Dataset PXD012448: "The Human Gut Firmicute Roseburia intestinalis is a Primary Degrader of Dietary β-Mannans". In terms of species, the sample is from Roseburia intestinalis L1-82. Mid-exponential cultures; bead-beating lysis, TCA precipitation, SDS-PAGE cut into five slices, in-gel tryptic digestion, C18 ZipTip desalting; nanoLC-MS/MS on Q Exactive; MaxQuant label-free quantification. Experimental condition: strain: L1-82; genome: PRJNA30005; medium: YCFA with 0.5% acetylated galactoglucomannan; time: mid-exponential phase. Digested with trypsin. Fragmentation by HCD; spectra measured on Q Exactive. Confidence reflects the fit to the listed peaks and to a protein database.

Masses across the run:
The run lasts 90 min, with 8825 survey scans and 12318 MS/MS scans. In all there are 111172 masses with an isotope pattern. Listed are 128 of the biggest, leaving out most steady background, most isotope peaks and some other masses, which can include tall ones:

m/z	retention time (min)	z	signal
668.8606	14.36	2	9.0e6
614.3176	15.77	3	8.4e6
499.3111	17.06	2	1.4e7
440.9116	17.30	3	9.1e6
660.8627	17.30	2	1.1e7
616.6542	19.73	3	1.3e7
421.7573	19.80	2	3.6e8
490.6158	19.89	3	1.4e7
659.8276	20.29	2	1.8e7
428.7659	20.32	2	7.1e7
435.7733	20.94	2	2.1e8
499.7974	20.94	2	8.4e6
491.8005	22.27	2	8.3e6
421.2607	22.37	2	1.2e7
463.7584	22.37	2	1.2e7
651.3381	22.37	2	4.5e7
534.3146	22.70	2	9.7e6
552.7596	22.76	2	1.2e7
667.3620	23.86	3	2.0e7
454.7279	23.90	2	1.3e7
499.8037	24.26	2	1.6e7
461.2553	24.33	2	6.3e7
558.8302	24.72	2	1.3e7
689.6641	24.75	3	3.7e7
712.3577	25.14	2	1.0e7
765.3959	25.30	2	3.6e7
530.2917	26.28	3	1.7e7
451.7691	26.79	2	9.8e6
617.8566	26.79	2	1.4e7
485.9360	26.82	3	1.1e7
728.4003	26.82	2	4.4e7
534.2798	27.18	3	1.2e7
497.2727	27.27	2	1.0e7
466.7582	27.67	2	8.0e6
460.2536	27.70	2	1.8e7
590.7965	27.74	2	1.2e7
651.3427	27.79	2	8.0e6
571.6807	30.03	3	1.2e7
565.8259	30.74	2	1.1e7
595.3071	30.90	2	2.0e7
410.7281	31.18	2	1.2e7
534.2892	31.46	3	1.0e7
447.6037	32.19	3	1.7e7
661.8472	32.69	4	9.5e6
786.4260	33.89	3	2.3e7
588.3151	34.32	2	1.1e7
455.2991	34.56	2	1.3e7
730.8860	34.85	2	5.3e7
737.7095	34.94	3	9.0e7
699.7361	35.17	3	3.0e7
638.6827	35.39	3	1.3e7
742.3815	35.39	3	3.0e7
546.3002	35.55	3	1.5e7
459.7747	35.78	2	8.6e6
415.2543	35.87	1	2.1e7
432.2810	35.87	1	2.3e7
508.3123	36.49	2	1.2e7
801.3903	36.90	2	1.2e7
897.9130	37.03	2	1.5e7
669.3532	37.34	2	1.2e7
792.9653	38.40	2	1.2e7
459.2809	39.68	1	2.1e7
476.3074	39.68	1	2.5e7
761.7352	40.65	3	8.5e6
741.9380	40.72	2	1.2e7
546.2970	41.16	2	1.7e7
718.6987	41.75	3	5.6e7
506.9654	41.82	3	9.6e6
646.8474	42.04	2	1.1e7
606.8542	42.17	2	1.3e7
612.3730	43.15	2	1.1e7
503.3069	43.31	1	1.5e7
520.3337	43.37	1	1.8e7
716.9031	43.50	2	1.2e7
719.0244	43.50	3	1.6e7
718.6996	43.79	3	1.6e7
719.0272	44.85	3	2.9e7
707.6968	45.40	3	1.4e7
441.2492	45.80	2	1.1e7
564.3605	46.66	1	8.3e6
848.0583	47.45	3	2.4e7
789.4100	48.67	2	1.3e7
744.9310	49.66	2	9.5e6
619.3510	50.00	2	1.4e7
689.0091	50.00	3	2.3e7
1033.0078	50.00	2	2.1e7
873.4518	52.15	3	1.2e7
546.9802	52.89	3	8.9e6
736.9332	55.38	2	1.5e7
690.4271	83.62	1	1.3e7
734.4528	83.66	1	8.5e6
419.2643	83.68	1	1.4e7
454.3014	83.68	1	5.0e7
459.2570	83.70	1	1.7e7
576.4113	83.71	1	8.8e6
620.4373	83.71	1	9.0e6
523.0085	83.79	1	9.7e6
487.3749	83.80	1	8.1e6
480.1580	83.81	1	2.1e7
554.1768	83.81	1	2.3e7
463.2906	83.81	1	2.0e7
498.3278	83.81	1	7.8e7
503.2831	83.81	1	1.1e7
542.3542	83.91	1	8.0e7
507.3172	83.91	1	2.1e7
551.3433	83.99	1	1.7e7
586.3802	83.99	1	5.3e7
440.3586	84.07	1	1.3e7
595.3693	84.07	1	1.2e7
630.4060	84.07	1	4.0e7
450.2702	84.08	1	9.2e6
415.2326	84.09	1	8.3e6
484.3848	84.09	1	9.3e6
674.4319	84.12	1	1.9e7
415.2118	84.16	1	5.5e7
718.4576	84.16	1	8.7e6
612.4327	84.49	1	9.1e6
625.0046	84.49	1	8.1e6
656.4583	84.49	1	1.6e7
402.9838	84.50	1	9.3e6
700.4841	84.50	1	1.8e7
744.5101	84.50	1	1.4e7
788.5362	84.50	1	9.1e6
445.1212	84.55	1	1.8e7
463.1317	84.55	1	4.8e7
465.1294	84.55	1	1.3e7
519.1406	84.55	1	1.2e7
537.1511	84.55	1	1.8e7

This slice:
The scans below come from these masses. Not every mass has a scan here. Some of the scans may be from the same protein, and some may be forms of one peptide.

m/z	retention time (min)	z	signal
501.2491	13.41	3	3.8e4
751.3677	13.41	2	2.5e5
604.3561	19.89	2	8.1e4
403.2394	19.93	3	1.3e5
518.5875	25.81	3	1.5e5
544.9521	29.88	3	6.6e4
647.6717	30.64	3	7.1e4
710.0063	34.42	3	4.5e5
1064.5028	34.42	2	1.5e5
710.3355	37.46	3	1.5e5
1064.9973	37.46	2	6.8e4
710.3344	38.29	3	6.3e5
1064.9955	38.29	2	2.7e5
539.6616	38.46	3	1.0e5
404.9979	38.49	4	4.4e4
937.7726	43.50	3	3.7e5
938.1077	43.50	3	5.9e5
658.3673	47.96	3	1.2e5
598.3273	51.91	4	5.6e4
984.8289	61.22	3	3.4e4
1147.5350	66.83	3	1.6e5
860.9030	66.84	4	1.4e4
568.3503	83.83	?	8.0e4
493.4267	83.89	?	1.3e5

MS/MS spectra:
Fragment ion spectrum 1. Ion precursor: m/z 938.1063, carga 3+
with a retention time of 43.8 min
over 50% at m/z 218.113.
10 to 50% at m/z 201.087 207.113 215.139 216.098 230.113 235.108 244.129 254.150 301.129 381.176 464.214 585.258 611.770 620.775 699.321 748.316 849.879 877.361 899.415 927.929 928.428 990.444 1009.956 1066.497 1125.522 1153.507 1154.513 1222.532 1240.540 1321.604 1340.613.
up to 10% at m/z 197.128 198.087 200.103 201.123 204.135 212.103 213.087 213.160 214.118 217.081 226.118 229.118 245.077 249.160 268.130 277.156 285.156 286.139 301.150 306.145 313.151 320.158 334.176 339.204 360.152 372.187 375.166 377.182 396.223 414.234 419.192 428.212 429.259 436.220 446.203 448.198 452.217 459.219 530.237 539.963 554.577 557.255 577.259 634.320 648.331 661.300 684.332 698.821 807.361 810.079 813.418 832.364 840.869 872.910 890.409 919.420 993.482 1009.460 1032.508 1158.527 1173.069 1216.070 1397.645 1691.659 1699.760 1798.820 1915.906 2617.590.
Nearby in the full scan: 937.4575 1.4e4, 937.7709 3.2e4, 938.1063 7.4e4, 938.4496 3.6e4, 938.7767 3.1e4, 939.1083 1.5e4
Peptide call: YHFHYELYSVGSSQVGYIASAAYAQ isolated at M+1 (90%)
From: CBM6 domain-containing protein (ROSINTL182_09275, C7GH54)
Assignments:
218.113,y2+
381.176,y3+
452.217,y4+
301.129,b2+
448.198,b3+
585.258,b4+
748.316,b5+
877.361,b6+
990.444,b7+
1153.507,b8+
577.259,b8++
1240.540,b9+
620.775,b9++
698.821,b11++
849.879,b14++
899.415,b15++
927.929,b16++
1009.460,b17++
1216.070,b22++
200.103,y2-H2O+
201.087,y2-NH3+
1222.532,b9-H2O+
611.770,b9-H2O++
1321.604,b10-H2O+
661.300,b10-H2O++
840.869,b14-H2O++
890.409,b15-H2O++
919.420,b16-NH3++
1125.522,a8+
198.087,int. SQ-H2O
207.113,int. AY-CO
212.103,int. ASA-H2O
216.098,int. SQ
226.118,int. SVG-H2O
230.113,int. ASA
235.108,int. AY
244.129,int. SVG
249.160,int. LY-CO
277.156,int. LY
285.156,int. QVG
301.150,int. ASAA
306.145,int. AAY
320.158,int. VGY
334.176,int. GYI
360.152,int. GSSQ
372.187,int. SQVG
377.182,int. AAYA
699.321,b11++ M+1
928.428,b16++ M+1
1009.956,b17++ M+1
1154.513,b8+ M+1

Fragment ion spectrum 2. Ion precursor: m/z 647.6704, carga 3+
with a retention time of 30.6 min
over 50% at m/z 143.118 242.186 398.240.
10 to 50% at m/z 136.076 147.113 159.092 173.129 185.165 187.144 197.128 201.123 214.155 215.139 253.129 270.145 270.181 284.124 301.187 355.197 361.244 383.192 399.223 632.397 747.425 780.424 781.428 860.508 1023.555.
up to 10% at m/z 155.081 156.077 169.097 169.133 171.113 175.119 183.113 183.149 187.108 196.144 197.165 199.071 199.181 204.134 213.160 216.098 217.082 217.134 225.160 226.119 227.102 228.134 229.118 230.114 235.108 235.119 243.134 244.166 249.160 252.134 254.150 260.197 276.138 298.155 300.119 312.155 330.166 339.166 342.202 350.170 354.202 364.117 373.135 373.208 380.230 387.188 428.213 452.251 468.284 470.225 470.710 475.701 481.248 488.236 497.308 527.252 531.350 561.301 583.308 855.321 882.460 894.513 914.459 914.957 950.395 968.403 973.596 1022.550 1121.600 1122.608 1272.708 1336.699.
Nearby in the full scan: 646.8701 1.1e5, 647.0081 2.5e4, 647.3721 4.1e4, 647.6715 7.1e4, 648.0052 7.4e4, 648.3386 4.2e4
Peptide call: ISEM[Oxidation]KDM[Oxidation]TILDTGLTIK (99%)
From: Metallo-beta-lactamase domain protein (ROSINTL182_06606, C7G9M7)
Assignments:
147.113,y1+
260.197,y2+
361.244,y3+
531.350,y5+
632.397,y6+
747.425,y7+
860.508,y8+
973.596,y9+
1336.699,y12+
914.459,y16++
201.123,b2+
330.166,b3+
968.403,b8+
242.186,y2-H2O+
1272.708,y12-CH4SO+
882.460,y16-CH4SO++
183.113,b2-H2O+
312.155,b3-H2O+
950.395,b8-H2O+
475.701,b8-H2O++
173.129,a2+
342.202,int. ILD
364.117,int. SEM[Oxidation]
373.208,int. TGLT
387.188,int. LDTG
914.957,y16++ M+1

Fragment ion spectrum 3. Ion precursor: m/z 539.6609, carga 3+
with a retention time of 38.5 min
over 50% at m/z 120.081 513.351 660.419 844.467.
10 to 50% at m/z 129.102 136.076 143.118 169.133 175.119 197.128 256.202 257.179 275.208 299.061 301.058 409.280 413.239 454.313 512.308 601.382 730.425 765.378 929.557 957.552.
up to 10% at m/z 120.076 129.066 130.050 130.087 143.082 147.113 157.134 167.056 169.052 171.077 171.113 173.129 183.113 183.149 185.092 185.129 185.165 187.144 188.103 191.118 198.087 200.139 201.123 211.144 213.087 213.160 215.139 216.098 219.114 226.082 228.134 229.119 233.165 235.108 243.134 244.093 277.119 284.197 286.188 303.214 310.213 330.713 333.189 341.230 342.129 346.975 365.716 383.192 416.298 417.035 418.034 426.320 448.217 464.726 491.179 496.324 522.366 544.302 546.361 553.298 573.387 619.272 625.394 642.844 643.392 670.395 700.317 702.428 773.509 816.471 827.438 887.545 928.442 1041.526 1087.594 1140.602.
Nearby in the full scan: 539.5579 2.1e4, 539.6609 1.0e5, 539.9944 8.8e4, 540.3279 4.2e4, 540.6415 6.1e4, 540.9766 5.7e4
Peptide call: RLALFENIFPIKR (99%)
From: Metallo-beta-lactamase domain protein (ROSINTL182_06606, C7G9M7)
Assignments:
175.119,y1+
303.214,y2+
416.298,y3+
513.351,y4+
257.179,y4++
660.419,y5+
330.713,y5++
773.509,y6+
887.545,y7+
341.230,b3+
454.313,b4+
601.382,b5+
730.425,b6+
365.716,b6++
844.467,b7+
957.552,b8+
286.188,y2-NH3+
200.139,y3-NH3++
496.324,y4-NH3+
643.392,y5-NH3+
827.438,b7-NH3+
1087.594,b9-NH3+
544.302,b9-NH3++
426.320,a4+
573.387,a5+
702.428,a6+
816.471,a7+
929.557,a8+
157.134,int. LA-CO
183.149,int. PI-CO
185.129,int. LA
211.144,int. PI
216.098,int. EN-CO
226.082,int. EN-H2O
228.134,int. NI
244.093,int. EN
277.119,int. FE
120.081,F immonium

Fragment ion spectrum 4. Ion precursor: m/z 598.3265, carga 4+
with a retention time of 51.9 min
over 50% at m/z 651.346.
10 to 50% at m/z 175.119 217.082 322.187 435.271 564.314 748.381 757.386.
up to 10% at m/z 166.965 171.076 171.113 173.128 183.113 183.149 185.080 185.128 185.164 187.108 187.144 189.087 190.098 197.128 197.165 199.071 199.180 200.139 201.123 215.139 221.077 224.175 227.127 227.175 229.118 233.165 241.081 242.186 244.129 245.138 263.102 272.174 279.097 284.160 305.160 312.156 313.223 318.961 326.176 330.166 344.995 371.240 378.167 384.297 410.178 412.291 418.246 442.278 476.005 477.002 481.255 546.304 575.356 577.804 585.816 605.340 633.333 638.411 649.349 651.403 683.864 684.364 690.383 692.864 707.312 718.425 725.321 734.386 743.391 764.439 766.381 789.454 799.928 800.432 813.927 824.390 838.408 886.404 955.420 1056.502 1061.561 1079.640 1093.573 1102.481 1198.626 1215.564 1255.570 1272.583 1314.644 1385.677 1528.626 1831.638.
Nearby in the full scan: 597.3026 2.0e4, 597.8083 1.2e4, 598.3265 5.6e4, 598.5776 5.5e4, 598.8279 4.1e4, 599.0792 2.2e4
Peptide call: KIAVYDVSNAHVSELISEIFR (99%)
From: Metallo-beta-lactamase domain protein (ROSINTL182_06606, C7G9M7)
Assignments:
175.119,y1+
322.187,y2+
435.271,y3+
564.314,y4+
651.346,y5+
326.176,y5++
242.186,b2+
313.223,b3+
412.291,b4+
575.356,b5+
690.383,b6+
789.454,b7+
1061.561,b10+
1198.626,b11+
649.349,b12++
692.864,b13++
757.386,b14++
813.927,b15++
305.160,y2-NH3+
418.246,y3-NH3+
546.304,y4-H2O+
633.333,y5-H2O+
224.175,b2-H2O+
683.864,b13-H2O++
748.381,b14-H2O++
384.297,a4+
171.113,int. AV
173.128,int. IS-CO
183.113,int. IS-H2O
185.128,int. IA
187.108,int. VS
189.087,int. SE-CO
199.071,int. SE-H2O
199.180,int. LI-CO
201.123,int. IS
217.082,int. SE
227.175,int. LI
279.097,int. YD
312.156,int. SEL-H2O
330.166,int. SEL
378.167,int. VYD
410.178,int. SNAH
684.364,b13-H2O++ M+1

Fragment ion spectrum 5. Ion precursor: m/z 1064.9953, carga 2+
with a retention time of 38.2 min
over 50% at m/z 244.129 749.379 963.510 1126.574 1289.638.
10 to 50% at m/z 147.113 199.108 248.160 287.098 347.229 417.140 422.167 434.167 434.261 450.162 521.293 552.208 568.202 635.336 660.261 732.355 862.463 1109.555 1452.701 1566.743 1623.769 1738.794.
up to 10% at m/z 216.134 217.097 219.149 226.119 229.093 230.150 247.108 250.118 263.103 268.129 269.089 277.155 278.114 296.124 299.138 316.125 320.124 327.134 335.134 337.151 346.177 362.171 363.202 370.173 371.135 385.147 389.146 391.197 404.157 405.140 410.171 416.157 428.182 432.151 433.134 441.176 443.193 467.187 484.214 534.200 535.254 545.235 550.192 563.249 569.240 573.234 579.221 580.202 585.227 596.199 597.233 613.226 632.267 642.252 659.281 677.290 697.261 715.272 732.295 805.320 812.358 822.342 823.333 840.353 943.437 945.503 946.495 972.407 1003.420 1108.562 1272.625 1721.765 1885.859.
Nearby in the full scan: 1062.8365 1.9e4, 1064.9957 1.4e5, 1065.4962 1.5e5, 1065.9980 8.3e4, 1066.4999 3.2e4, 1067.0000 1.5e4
Peptide call: SGVFN[Deamidated]GNYYYTINNSSVTK (99%)
From: CBM6 domain-containing protein (ROSINTL182_09275, C7GH54)
Assignments:
147.113,y1+
248.160,y2+
347.229,y3+
434.261,y4+
521.293,y5+
635.336,y6+
749.379,y7+
862.463,y8+
963.510,y9+
1126.574,y10+
1289.638,y11+
1452.701,y12+
1566.743,y13+
1623.769,y14+
1738.794,y15+
1885.859,y16+
943.437,y16++
244.129,b3+
391.197,b4+
563.249,b6+
677.290,b7+
840.353,b8+
1003.420,b9+
230.150,y2-H2O+
732.355,y7-NH3+
945.503,y9-H2O+
1108.562,y10-H2O+
1109.555,y10-NH3+
1721.765,y15-NH3+
226.119,b3-H2O+
545.235,b6-H2O+
659.281,b7-H2O+
660.261,b7-NH3+
822.342,b8-H2O+
823.333,b8-NH3+
216.134,a3+
363.202,a4+
535.254,a6+
812.358,a8+
229.093,int. NN
250.118,int. NY-CO
263.103,int. FN[Deamidated]
278.114,int. NY
287.098,int. N[Deamidated]GN
299.138,int. YY-CO
316.125,int. NNS
320.124,int. FN[Deamidated]G
327.134,int. YY
335.134,int. GNY
362.171,int. VFN[Deamidated]
410.171,int. YYT-H2O
428.182,int. YYT
434.167,int. FN[Deamidated]GN
441.176,int. NYY
450.162,int. N[Deamidated]GNY

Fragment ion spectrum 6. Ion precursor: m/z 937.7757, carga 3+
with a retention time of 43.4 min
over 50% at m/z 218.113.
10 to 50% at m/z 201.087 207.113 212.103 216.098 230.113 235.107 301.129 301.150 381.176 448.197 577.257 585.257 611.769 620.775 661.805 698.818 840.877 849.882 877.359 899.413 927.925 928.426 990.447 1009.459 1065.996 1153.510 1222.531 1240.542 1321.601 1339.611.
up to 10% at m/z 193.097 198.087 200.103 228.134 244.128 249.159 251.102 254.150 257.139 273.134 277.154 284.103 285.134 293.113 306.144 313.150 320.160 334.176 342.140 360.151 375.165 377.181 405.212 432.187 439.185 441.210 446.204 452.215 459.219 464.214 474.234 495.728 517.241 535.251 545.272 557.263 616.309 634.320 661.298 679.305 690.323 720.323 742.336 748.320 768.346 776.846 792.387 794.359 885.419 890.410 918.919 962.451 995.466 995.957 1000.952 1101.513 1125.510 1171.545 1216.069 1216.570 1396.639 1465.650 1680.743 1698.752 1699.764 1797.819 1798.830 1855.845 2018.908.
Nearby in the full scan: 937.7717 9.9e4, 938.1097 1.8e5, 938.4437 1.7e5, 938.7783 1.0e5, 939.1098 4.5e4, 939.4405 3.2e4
Peptide call: YHFHYELYSVGSSQVGYIASAAYAQ (99%)
From: CBM6 domain-containing protein (ROSINTL182_09275, C7GH54)
Assignments:
218.113,y2+
381.176,y3+
452.215,y4+
301.129,b2+
448.197,b3+
585.257,b4+
748.320,b5+
877.359,b6+
439.185,b6++
990.447,b7+
495.728,b7++
1153.510,b8+
577.257,b8++
1240.542,b9+
620.775,b9++
1339.611,b10+
1396.639,b11+
698.818,b11++
742.336,b12++
1698.752,b14+
849.882,b14++
1797.819,b15+
899.413,b15++
927.925,b16++
1009.459,b17++
1065.996,b18++
1101.513,b19++
1216.069,b22++
200.103,y2-H2O+
201.087,y2-NH3+
1222.531,b9-H2O+
611.769,b9-H2O++
1321.601,b10-H2O+
661.298,b10-H2O++
1465.650,b12-H2O+
776.846,b13-H2O++
1680.743,b14-H2O+
840.877,b14-H2O++
890.410,b15-H2O++
918.919,b16-H2O++
1000.952,b17-NH3++
1171.545,b21-H2O++
273.134,a2+
557.263,a4+
720.323,a5+
962.451,a7+
1125.510,a8+
198.087,int. SQ-H2O
207.113,int. AY-CO
212.103,int. ASA-H2O
216.098,int. SQ
228.134,int. QV
230.113,int. ASA
235.107,int. AY
244.128,int. SVG
249.159,int. LY-CO
251.102,int. YS
257.139,int. HF-CO
277.154,int. LY
285.134,int. HF
293.113,int. YE
301.150,int. ASAA
306.144,int. AAY
320.160,int. VGY
334.176,int. GYI
360.151,int. GSSQ
377.181,int. AAYA
405.212,int. GYIA
661.805,b10-H2O++ M+1
928.426,b16++ M+1
1216.570,b22++ M+1
1699.764,b14+ M+1
1798.830,b15+ M+1

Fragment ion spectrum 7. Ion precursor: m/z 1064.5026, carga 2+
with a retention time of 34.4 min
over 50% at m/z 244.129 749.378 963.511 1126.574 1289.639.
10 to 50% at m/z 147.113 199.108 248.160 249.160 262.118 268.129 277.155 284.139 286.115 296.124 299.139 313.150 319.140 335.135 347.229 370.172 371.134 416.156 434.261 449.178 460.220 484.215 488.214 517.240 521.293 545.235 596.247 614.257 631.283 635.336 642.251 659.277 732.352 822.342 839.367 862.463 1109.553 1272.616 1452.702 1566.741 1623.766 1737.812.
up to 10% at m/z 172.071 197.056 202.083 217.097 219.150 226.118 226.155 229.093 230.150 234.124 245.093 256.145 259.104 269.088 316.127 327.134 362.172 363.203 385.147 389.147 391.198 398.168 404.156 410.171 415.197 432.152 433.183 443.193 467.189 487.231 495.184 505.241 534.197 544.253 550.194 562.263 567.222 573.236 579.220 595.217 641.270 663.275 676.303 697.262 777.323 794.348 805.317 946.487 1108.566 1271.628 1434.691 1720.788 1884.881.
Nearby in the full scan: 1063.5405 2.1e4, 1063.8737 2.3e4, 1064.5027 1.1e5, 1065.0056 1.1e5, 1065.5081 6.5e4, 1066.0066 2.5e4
Compared with scan 5, this peptide measures about 0.99 Da lighter. The peaks in common include scan 5's y7+, y8+, y9+, y10+, y11+, y12+, y13+ and y14+. Moved by the same mass: that scan's b6+ to 562.263, b7+ to 676.303, b8+ to 839.367, y15+ to 1737.812, y16+ to 1884.881.
Peptide call: SGVFNGNYYYTINNSSVTK (99%)
From: CBM6 domain-containing protein (ROSINTL182_09275, C7GH54)
Assignments:
147.113,y1+
248.160,y2+
347.229,y3+
434.261,y4+
521.293,y5+
635.336,y6+
749.378,y7+
862.463,y8+
963.511,y9+
1126.574,y10+
1289.639,y11+
1452.702,y12+
1566.741,y13+
1623.766,y14+
1737.812,y15+
1884.881,y16+
244.129,b3+
391.198,b4+
505.241,b5+
562.263,b6+
676.303,b7+
839.367,b8+
230.150,y2-H2O+
732.352,y7-NH3+
946.487,y9-NH3+
1108.566,y10-H2O+
1109.553,y10-NH3+
1271.628,y11-H2O+
1272.616,y11-NH3+
1434.691,y12-H2O+
1720.788,y15-NH3+
226.118,b3-H2O+
487.231,b5-H2O+
488.214,b5-NH3+
544.253,b6-H2O+
545.235,b6-NH3+
659.277,b7-NH3+
822.342,b8-NH3+
363.203,a4+
172.071,int. NG
202.083,int. NS
229.093,int. NN
234.124,int. FN-CO
262.118,int. FN
286.115,int. NGN
299.139,int. YY-CO
316.127,int. NNS
319.140,int. FNG
327.134,int. YY
335.135,int. GNY
433.183,int. FNGN
449.178,int. NGNY

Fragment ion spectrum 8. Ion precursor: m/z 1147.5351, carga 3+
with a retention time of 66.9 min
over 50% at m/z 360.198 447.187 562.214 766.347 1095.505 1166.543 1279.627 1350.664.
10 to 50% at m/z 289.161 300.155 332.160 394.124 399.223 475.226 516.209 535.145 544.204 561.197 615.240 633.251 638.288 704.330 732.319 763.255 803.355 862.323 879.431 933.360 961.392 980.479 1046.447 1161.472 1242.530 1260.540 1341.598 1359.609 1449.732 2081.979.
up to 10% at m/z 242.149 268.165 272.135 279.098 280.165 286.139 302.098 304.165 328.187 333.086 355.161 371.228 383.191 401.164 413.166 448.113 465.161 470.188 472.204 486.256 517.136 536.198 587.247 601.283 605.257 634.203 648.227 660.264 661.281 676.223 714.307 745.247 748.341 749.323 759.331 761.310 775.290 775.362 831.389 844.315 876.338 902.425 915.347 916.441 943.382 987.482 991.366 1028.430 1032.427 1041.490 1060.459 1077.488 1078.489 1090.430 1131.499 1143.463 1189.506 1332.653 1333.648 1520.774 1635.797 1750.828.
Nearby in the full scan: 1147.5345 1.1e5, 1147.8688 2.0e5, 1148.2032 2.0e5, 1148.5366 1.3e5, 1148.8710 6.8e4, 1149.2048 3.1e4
Peptide call: AVEVSDC[Carbamidomethyl]GDLDVVPAYDDAVALADTIQYDANR (99%)
From: CBM6 domain-containing protein (ROSINTL182_09275, C7GH54)
Assignments:
289.161,y2+
360.198,y3+
475.226,y4+
638.288,y5+
766.347,y6+
879.431,y7+
980.479,y8+
1095.505,y9+
1166.543,y10+
1279.627,y11+
1350.664,y12+
1449.732,y13+
1520.774,y14+
1635.797,y15+
1750.828,y16+
2081.979,y19+
1041.490,y19++
300.155,b3+
399.223,b4+
486.256,b5+
601.283,b6+
761.310,b7+
933.360,b9+
1046.447,b10+
1161.472,b11+
1260.540,b12+
1359.609,b13+
272.135,y2-NH3+
748.341,y6-H2O+
749.323,y6-NH3+
1077.488,y9-H2O+
1078.489,y9-NH3+
1332.653,y12-H2O+
1333.648,y12-NH3+
915.347,b9-H2O+
1028.430,b10-H2O+
1143.463,b11-H2O+
1242.530,b12-H2O+
1341.598,b13-H2O+
371.228,a4+
242.149,int. IQ
268.165,int. VPA
279.098,int. YD
286.139,int. GDL
302.098,int. DDA
328.187,int. VEV
332.160,int. PAY
333.086,int. DC[Carbamidomethyl]G
394.124,int. YDD
401.164,int. GDLD
447.187,int. PAYD
448.113,int. DC[Carbamidomethyl]GD
465.161,int. AYDD
562.214,int. PAYDD
633.251,int. PAYDDA

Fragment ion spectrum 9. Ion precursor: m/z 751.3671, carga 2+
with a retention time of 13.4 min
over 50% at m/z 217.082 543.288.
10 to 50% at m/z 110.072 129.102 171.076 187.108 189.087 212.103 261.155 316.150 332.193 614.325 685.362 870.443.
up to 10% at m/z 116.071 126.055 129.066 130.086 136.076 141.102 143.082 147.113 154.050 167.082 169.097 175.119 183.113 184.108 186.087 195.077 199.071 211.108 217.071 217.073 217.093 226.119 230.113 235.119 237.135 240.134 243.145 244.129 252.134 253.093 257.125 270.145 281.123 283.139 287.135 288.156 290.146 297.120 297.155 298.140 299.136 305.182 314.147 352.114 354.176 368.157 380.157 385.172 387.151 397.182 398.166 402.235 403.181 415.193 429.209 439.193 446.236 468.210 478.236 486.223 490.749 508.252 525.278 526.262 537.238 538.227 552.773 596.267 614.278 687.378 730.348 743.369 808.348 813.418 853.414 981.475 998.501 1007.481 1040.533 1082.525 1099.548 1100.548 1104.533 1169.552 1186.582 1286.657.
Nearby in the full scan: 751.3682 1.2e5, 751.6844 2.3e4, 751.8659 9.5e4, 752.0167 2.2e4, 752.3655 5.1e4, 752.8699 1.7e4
Peptide call: SEVSTQGQAAPNANK (99%)
From: CBM6 domain-containing protein (ROSINTL182_09275, C7GH54)
Assignments:
147.113,y1+
261.155,y2+
332.193,y3+
446.236,y4+
543.288,y5+
614.325,y6+
685.362,y7+
813.418,y8+
870.443,y9+
998.501,y10+
1099.548,y11+
1186.582,y12+
217.082,b2+
316.150,b3+
403.181,b4+
129.102,y1-H2O+
130.086,y1-NH3+
243.145,y2-H2O+
244.129,y2-NH3+
429.209,y4-NH3+
526.262,y5-NH3+
853.414,y9-NH3+
981.475,y10-NH3+
1082.525,y11-NH3+
1169.552,y12-NH3+
199.071,b2-H2O+
298.140,b3-H2O+
385.172,b4-H2O+
486.223,b5-H2O+
614.278,b6-H2O+
189.087,a2+
288.156,a3+
141.102,int. AP-CO
143.082,int. AA
169.097,int. AP
184.108,int. PN-CO
186.087,int. QG
187.108,int. VS
212.103,int. PN
230.113,int. TQ
240.134,int. AAP
257.125,int. GQA
283.139,int. APN
287.135,int. TQG
314.147,int. QGQ
354.176,int. AAPN
397.182,int. PNAN
415.193,int. TQGQ
1100.548,y11+ M+1

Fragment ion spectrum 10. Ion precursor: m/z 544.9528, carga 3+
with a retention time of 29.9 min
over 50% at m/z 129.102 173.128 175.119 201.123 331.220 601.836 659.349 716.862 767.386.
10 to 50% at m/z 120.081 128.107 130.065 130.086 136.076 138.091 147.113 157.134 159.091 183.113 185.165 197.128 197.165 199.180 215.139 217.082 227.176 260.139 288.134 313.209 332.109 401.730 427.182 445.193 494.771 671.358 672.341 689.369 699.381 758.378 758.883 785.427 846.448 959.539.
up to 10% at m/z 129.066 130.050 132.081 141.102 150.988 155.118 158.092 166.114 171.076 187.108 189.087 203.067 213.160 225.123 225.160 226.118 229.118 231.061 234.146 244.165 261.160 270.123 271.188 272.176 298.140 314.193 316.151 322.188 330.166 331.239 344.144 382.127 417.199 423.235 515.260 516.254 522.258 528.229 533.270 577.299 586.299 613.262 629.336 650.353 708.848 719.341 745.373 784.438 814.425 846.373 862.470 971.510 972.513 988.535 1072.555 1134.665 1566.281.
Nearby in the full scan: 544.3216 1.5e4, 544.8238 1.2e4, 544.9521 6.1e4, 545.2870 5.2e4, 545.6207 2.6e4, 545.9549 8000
Peptide call: VTDDITWIGVSDRR (99%)
From: Metallo-beta-lactamase domain protein (ROSINTL182_06606, C7G9M7)
Assignments:
175.119,y1+
331.220,y2+
166.114,y2++
689.369,y6+
401.730,y7++
988.535,y8+
494.771,y8++
601.836,y10++
659.349,y11++
716.862,y12++
767.386,y13++
201.123,b2+
316.151,b3+
158.092,y1-NH3+
313.209,y2-H2O+
314.193,y2-NH3+
516.254,y4-NH3+
671.358,y6-H2O+
672.341,y6-NH3+
784.438,y7-H2O+
785.427,y7-NH3+
971.510,y8-NH3+
1072.555,y9-NH3+
758.378,y13-H2O++
183.113,b2-H2O+
298.140,b3-H2O+
173.128,a2+
187.108,int. VS
189.087,int. TD-CO
197.128,int. IT-H2O
203.067,int. SD
215.139,int. IT
217.082,int. TD
229.118,int. DI
231.061,int. DD
260.139,int. TW-CO
270.123,int. TW-H2O
288.134,int. TW
330.166,int. DIT
332.109,int. TDD
344.144,int. DDI
445.193,int. TDDI
159.091,W immonium
758.883,y13-H2O++ M+1
972.513,y8-NH3+ M+1

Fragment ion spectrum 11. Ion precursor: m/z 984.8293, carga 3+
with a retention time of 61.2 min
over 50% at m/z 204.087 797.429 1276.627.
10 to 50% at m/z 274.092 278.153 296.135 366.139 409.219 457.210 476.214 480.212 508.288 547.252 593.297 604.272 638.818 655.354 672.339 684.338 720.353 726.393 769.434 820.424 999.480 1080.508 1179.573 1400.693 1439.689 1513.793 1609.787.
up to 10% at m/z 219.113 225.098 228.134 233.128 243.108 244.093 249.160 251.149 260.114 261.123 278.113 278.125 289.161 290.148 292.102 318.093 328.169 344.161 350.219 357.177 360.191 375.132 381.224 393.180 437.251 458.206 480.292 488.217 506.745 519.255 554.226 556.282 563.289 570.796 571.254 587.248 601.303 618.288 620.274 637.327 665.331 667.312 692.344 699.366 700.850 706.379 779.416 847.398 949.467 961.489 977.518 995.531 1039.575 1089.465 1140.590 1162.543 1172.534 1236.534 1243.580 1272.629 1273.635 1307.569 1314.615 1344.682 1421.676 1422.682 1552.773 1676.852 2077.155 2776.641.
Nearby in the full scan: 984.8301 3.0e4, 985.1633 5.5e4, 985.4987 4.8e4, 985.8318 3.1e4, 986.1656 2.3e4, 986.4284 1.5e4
Peptide call: ASHLVFAAPTYNAGIYPVMENLLSDMK (99%)
From: Metallo-beta-lactamase domain protein (ROSINTL182_06606, C7G9M7)
Assignments:
278.153,y2+
393.180,y3+
480.212,y4+
593.297,y5+
706.379,y6+
820.424,y7+
949.467,y8+
1080.508,y9+
1179.573,y10+
1276.627,y11+
638.818,y11++
1439.689,y12+
720.353,y12++
1552.773,y13+
1609.787,y14+
296.135,b3+
409.219,b4+
508.288,b5+
655.354,b6+
726.393,b7+
797.429,b8+
995.531,b10+
1272.629,b12+
672.339,b13++
1400.693,b14+
700.850,b14++
1676.852,b16+
261.123,y2-NH3+
1162.543,y10-NH3+
1421.676,y12-H2O+
278.125,b3-H2O+
779.416,b8-H2O+
977.518,b10-H2O+
1140.590,b11-H2O+
570.796,b11-H2O++
692.344,b14-NH3++
381.224,a4+
480.292,a5+
769.434,a8+
219.113,int. FA
225.098,int. SH
228.134,int. NL
243.108,int. NAG
244.093,int. EN
251.149,int. HL
278.113,int. YN
290.148,int. FAA
328.169,int. PVM
350.219,int. HLV
357.177,int. ENL
360.191,int. YPV
375.132,int. MEN
437.251,int. SHLV
457.210,int. PVME
476.214,int. PTYN
488.217,int. MENL
547.252,int. PTYNA
571.254,int. PVMEN
604.272,int. PTYNAG
684.338,int. PVMENL
1422.682,y12-H2O+ M+1

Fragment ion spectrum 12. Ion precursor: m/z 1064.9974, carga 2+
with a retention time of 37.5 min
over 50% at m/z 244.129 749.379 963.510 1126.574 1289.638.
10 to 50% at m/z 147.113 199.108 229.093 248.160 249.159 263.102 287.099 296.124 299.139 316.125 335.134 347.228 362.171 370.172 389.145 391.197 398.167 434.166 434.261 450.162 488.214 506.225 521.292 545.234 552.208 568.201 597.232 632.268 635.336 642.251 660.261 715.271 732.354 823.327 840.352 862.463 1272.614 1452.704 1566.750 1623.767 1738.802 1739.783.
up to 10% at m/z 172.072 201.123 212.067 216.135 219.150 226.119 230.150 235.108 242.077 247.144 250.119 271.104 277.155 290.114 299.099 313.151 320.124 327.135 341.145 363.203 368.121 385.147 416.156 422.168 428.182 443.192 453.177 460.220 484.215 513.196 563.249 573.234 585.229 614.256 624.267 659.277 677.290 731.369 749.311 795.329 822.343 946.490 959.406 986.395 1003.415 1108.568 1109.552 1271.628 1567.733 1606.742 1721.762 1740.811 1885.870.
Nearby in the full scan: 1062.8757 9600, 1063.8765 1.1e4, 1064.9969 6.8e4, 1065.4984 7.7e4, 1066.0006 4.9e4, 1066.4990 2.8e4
The same precursor as scan 5. Recurring here: scan 5's y9+, y10+, y11+, y12+, y13+, y14+, y15+ and y16+.
Peptide call: SGVFN[Deamidated]GNYYYTINNSSVTK (99%)
From: CBM6 domain-containing protein (ROSINTL182_09275, C7GH54)
Assignments:
147.113,y1+
248.160,y2+
347.228,y3+
434.261,y4+
521.292,y5+
635.336,y6+
749.379,y7+
862.463,y8+
963.510,y9+
1126.574,y10+
1289.638,y11+
1452.704,y12+
1566.750,y13+
1623.767,y14+
1738.802,y15+
1885.870,y16+
244.129,b3+
391.197,b4+
506.225,b5+
563.249,b6+
677.290,b7+
840.352,b8+
1003.415,b9+
230.150,y2-H2O+
731.369,y7-H2O+
732.354,y7-NH3+
946.490,y9-NH3+
1108.568,y10-H2O+
1109.552,y10-NH3+
1271.628,y11-H2O+
1272.614,y11-NH3+
1606.742,y14-NH3+
1721.762,y15-NH3+
226.119,b3-H2O+
488.214,b5-H2O+
545.234,b6-H2O+
659.277,b7-H2O+
660.261,b7-NH3+
822.343,b8-H2O+
823.327,b8-NH3+
986.395,b9-NH3+
216.135,a3+
363.203,a4+
172.072,int. GN
201.123,int. VT
219.150,int. VF-CO
229.093,int. NN
235.108,int. FN[Deamidated]-CO
247.144,int. VF
263.102,int. FN[Deamidated]
287.099,int. N[Deamidated]GN
299.139,int. YY-CO
316.125,int. NNS
320.124,int. FN[Deamidated]G
327.135,int. YY
335.134,int. GNY
362.171,int. VFN[Deamidated]
428.182,int. YYT
434.166,int. FN[Deamidated]GN
450.162,int. N[Deamidated]GNY

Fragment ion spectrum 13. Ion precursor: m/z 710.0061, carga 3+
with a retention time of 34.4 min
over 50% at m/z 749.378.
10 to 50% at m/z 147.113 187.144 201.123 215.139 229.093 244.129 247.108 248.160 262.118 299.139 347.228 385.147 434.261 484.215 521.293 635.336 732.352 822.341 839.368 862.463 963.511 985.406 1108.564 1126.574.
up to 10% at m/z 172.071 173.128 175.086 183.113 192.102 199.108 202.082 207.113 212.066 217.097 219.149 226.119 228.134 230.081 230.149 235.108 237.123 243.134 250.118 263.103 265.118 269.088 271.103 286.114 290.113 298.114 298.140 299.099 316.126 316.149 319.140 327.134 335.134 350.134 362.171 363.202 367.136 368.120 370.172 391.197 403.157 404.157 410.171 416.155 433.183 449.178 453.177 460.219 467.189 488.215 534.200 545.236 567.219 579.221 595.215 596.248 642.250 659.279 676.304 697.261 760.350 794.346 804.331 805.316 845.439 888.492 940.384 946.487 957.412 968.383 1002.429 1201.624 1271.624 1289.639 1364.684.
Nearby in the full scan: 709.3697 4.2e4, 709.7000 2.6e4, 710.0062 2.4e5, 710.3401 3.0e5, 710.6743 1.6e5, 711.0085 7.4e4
Same neutral mass as scan 7, in a different charge state and at about the same time. Recurring here: scan 7's y4+, y5+, y6+, y7+, y8+, y9+, y10+ and y11+.
Peptide call: SGVFNGNYYYTINNSSVTK (99%)
From: CBM6 domain-containing protein (ROSINTL182_09275, C7GH54)
Assignments:
147.113,y1+
248.160,y2+
347.228,y3+
434.261,y4+
521.293,y5+
635.336,y6+
749.378,y7+
862.463,y8+
963.511,y9+
1126.574,y10+
1289.639,y11+
244.129,b3+
391.197,b4+
676.304,b7+
839.368,b8+
1002.429,b9+
230.149,y2-H2O+
732.352,y7-NH3+
845.439,y8-NH3+
946.487,y9-NH3+
1108.564,y10-H2O+
1271.624,y11-H2O+
226.119,b3-H2O+
488.215,b5-NH3+
545.236,b6-NH3+
659.279,b7-NH3+
822.341,b8-NH3+
985.406,b9-NH3+
363.202,a4+
172.071,int. NG
173.128,int. VT-CO
183.113,int. VT-H2O
187.144,int. TI-CO
201.123,int. VT
202.082,int. NS
215.139,int. TI
228.134,int. IN
229.093,int. NN
237.123,int. YT-CO
247.108,int. YT-H2O
262.118,int. FN
265.118,int. YT
286.114,int. NGN
298.114,int. NNS-H2O
299.139,int. YY-CO
316.126,int. NNS
319.140,int. FNG
327.134,int. YY
335.134,int. GNY
403.157,int. NNSS
433.183,int. FNGN
449.178,int. NGNY

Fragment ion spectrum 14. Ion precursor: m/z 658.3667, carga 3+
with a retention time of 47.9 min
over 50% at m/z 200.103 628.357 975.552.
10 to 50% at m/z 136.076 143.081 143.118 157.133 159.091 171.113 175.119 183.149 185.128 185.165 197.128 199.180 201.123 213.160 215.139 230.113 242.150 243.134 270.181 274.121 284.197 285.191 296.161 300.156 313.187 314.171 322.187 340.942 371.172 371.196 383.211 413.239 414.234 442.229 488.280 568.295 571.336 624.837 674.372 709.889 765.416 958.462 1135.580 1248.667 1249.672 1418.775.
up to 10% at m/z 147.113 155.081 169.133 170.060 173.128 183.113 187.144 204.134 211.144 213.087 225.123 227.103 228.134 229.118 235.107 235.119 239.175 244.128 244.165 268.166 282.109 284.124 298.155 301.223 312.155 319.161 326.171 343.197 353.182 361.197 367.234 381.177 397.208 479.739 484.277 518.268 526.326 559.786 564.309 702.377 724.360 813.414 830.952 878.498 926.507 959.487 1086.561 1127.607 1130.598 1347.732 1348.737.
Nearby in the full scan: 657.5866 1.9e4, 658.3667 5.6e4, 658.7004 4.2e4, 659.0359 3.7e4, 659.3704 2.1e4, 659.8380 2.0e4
Peptide call: AAGLEIAVIC[Carbamidomethyl]PLHGPIWR (99%)
From: Metallo-beta-lactamase domain protein (ROSINTL182_06606, C7G9M7)
Assignments:
175.119,y1+
361.197,y2+
571.336,y4+
628.357,y5+
765.416,y6+
383.211,y6++
878.498,y7+
975.552,y8+
488.280,y8++
1135.580,y9+
568.295,y9++
1248.667,y10+
624.837,y10++
1347.732,y11+
674.372,y11++
1418.775,y12+
709.889,y12++
830.952,y14++
143.081,b2+
200.103,b3+
313.187,b4+
442.229,b5+
559.786,y9-NH3++
285.191,a4+
414.234,a5+
143.118,int. GL-CO
155.081,int. GP
157.133,int. IA-CO
171.113,int. GL
183.149,int. PL-CO
185.128,int. IA
185.165,int. VI-CO
211.144,int. PL
213.160,int. VI
215.139,int. LE-CO
225.123,int. LE-H2O
242.150,int. AGL
243.134,int. LE
268.166,int. GPI
274.121,int. IC[Carbamidomethyl]
284.197,int. IAV
296.161,int. EIA-H2O
300.156,int. GLE
314.171,int. EIA
371.172,int. IC[Carbamidomethyl]P
371.196,int. AGLE
413.239,int. GLEI
159.091,W immonium
1249.672,y10+ M+1
1348.737,y11+ M+1

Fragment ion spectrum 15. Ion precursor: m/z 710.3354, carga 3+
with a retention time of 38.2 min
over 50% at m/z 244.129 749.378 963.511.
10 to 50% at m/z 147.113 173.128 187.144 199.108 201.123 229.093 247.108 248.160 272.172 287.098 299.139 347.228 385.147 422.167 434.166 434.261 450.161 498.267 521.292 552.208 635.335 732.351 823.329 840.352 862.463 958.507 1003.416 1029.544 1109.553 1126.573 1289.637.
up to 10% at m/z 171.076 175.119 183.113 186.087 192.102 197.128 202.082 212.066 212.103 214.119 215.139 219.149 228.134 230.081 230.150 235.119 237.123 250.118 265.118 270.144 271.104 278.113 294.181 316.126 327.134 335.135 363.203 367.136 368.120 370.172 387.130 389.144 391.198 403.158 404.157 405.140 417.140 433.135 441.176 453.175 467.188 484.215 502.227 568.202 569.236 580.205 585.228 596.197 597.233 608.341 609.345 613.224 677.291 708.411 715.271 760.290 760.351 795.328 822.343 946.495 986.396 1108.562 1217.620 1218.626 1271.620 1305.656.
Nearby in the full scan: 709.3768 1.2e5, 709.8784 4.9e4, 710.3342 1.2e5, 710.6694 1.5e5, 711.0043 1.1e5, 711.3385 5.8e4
The same neutral mass as scan 12, in a different charge state. Recurring here: scan 12's y4+, y5+, y6+, y7+, y8+, y9+, y10+ and y11+.
Peptide call: SGVFN[Deamidated]GNYYYTINNSSVTK (85%); SGVFNGN[Deamidated]YYYTINNSSVTK (10%)
From: CBM6 domain-containing protein (ROSINTL182_09275, C7GH54)
Assignments for the leading candidate:
147.113,y1+
248.160,y2+
347.228,y3+
434.261,y4+
521.292,y5+
635.335,y6+
749.378,y7+
862.463,y8+
963.511,y9+
1126.573,y10+
1289.637,y11+
244.129,b3+
391.198,b4+
677.291,b7+
840.352,b8+
1003.416,b9+
230.150,y2-H2O+
732.351,y7-NH3+
1108.562,y10-H2O+
1109.553,y10-NH3+
1271.620,y11-H2O+
822.343,b8-H2O+
823.329,b8-NH3+
986.396,b9-NH3+
363.203,a4+
173.128,int. VT-CO
183.113,int. VT-H2O
187.144,int. TI-CO
197.128,int. TI-H2O
201.123,int. VT
202.082,int. NS
215.139,int. TI
228.134,int. IN
229.093,int. NN
237.123,int. YT-CO
247.108,int. YT-H2O
250.118,int. NY-CO
265.118,int. YT
278.113,int. NY
287.098,int. N[Deamidated]GN
299.139,int. YY-CO
316.126,int. NNS
327.134,int. YY
335.135,int. GNY
403.158,int. NNSS
434.166,int. FN[Deamidated]GN
441.176,int. NYY
450.161,int. N[Deamidated]GNY

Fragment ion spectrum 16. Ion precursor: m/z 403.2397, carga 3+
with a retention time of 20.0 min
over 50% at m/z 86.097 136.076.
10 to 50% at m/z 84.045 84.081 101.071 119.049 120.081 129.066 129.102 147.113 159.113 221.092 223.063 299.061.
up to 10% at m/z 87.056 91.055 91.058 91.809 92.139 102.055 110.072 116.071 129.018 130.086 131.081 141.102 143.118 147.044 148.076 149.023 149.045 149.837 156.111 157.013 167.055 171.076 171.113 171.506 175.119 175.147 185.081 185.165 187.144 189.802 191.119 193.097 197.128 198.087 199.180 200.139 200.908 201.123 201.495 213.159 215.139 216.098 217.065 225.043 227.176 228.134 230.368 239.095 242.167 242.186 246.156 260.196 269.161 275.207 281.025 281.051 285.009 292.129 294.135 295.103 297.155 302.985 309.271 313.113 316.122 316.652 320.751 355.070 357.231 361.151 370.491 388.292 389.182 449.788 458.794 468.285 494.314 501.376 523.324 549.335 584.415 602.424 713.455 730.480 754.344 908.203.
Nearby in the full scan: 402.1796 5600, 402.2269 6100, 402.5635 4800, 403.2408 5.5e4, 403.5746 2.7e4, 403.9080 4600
Peptide call: YGASVQTLLKK (99%)
From: Metallo-beta-lactamase domain protein (ROSINTL182_06606, C7G9M7)
Assignments:
147.113,y1+
275.207,y2+
388.292,y3+
501.376,y4+
602.424,y5+
730.480,y6+
458.794,y8++
494.314,y9++
221.092,b2+
292.129,b3+
129.102,y1-H2O+
130.086,y1-NH3+
584.415,y5-H2O+
713.455,y6-NH3+
357.231,y6-NH3++
449.788,y8-H2O++
361.151,b4-H2O+
193.097,a2+
129.066,int. GA
187.144,int. TL-CO
197.128,int. TL-H2O
198.087,int. GAS-H2O
199.180,int. LL-CO
200.139,int. VQ-CO
215.139,int. TL
216.098,int. GAS
227.176,int. LL
228.134,int. VQ
242.186,int. LK
84.045,Q-NH3 immonium
84.081,K-NH3 immonium
86.097,L/I immonium
101.071,Q immonium
136.076,Y immonium

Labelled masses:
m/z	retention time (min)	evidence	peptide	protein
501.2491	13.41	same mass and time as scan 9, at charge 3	SEVSTQGQAAPNANK	CBM6 domain-containing protein (C7GH54)
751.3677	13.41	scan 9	SEVSTQGQAAPNANK	CBM6 domain-containing protein (C7GH54)
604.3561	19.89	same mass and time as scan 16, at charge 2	YGASVQTLLKK	Metallo-beta-lactamase domain protein (C7G9M7)
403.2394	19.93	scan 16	YGASVQTLLKK	Metallo-beta-lactamase domain protein (C7G9M7)
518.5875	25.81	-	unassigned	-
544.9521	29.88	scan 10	VTDDITWIGVSDRR	Metallo-beta-lactamase domain protein (C7G9M7)
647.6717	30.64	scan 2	ISEM[Oxidation]KDM[Oxidation]TILDTGLTIK	Metallo-beta-lactamase domain protein (C7G9M7)
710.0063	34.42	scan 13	SGVFNGNYYYTINNSSVTK	CBM6 domain-containing protein (C7GH54)
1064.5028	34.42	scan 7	SGVFNGNYYYTINNSSVTK	CBM6 domain-containing protein (C7GH54)
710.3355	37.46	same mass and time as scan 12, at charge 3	SGVFN[Deamidated]GNYYYTINNSSVTK	CBM6 domain-containing protein (C7GH54)
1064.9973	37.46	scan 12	SGVFN[Deamidated]GNYYYTINNSSVTK	CBM6 domain-containing protein (C7GH54)
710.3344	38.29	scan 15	SGVFN[Deamidated]GNYYYTINNSSVTK (site uncertain)	CBM6 domain-containing protein (C7GH54)
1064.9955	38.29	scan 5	SGVFN[Deamidated]GNYYYTINNSSVTK	CBM6 domain-containing protein (C7GH54)
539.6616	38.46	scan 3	RLALFENIFPIKR	Metallo-beta-lactamase domain protein (C7G9M7)
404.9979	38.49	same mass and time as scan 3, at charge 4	RLALFENIFPIKR	Metallo-beta-lactamase domain protein (C7G9M7)
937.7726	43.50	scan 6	YHFHYELYSVGSSQVGYIASAAYAQ	CBM6 domain-containing protein (C7GH54)
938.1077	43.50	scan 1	YHFHYELYSVGSSQVGYIASAAYAQ isolated at M+1	CBM6 domain-containing protein (C7GH54)
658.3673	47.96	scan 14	AAGLEIAVIC[Carbamidomethyl]PLHGPIWR	Metallo-beta-lactamase domain protein (C7G9M7)
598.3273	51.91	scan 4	KIAVYDVSNAHVSELISEIFR	Metallo-beta-lactamase domain protein (C7G9M7)
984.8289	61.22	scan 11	ASHLVFAAPTYNAGIYPVMENLLSDMK	Metallo-beta-lactamase domain protein (C7G9M7)
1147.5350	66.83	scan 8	AVEVSDC[Carbamidomethyl]GDLDVVPAYDDAVALADTIQYDANR	CBM6 domain-containing protein (C7GH54)
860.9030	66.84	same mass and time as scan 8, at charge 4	AVEVSDC[Carbamidomethyl]GDLDVVPAYDDAVALADTIQYDANR	CBM6 domain-containing protein (C7GH54)
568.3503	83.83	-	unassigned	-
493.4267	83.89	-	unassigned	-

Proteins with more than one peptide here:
- Scans 1, 5, 6, 7, 8, 9, 12, 13 and 15: 4 peptides of CBM6 domain-containing protein (ROSINTL182_09275, C7GH54). These scans cover residues 48-94, 103-121 and 176-200 of its 200 residues.
- Scans 2, 3, 4, 10, 11, 14 and 16: 7 peptides of Metallo-beta-lactamase domain protein (ROSINTL182_06606, C7G9M7). These scans cover residues 36-61, 234-262, 314-361 and 390-406 of its 429 residues.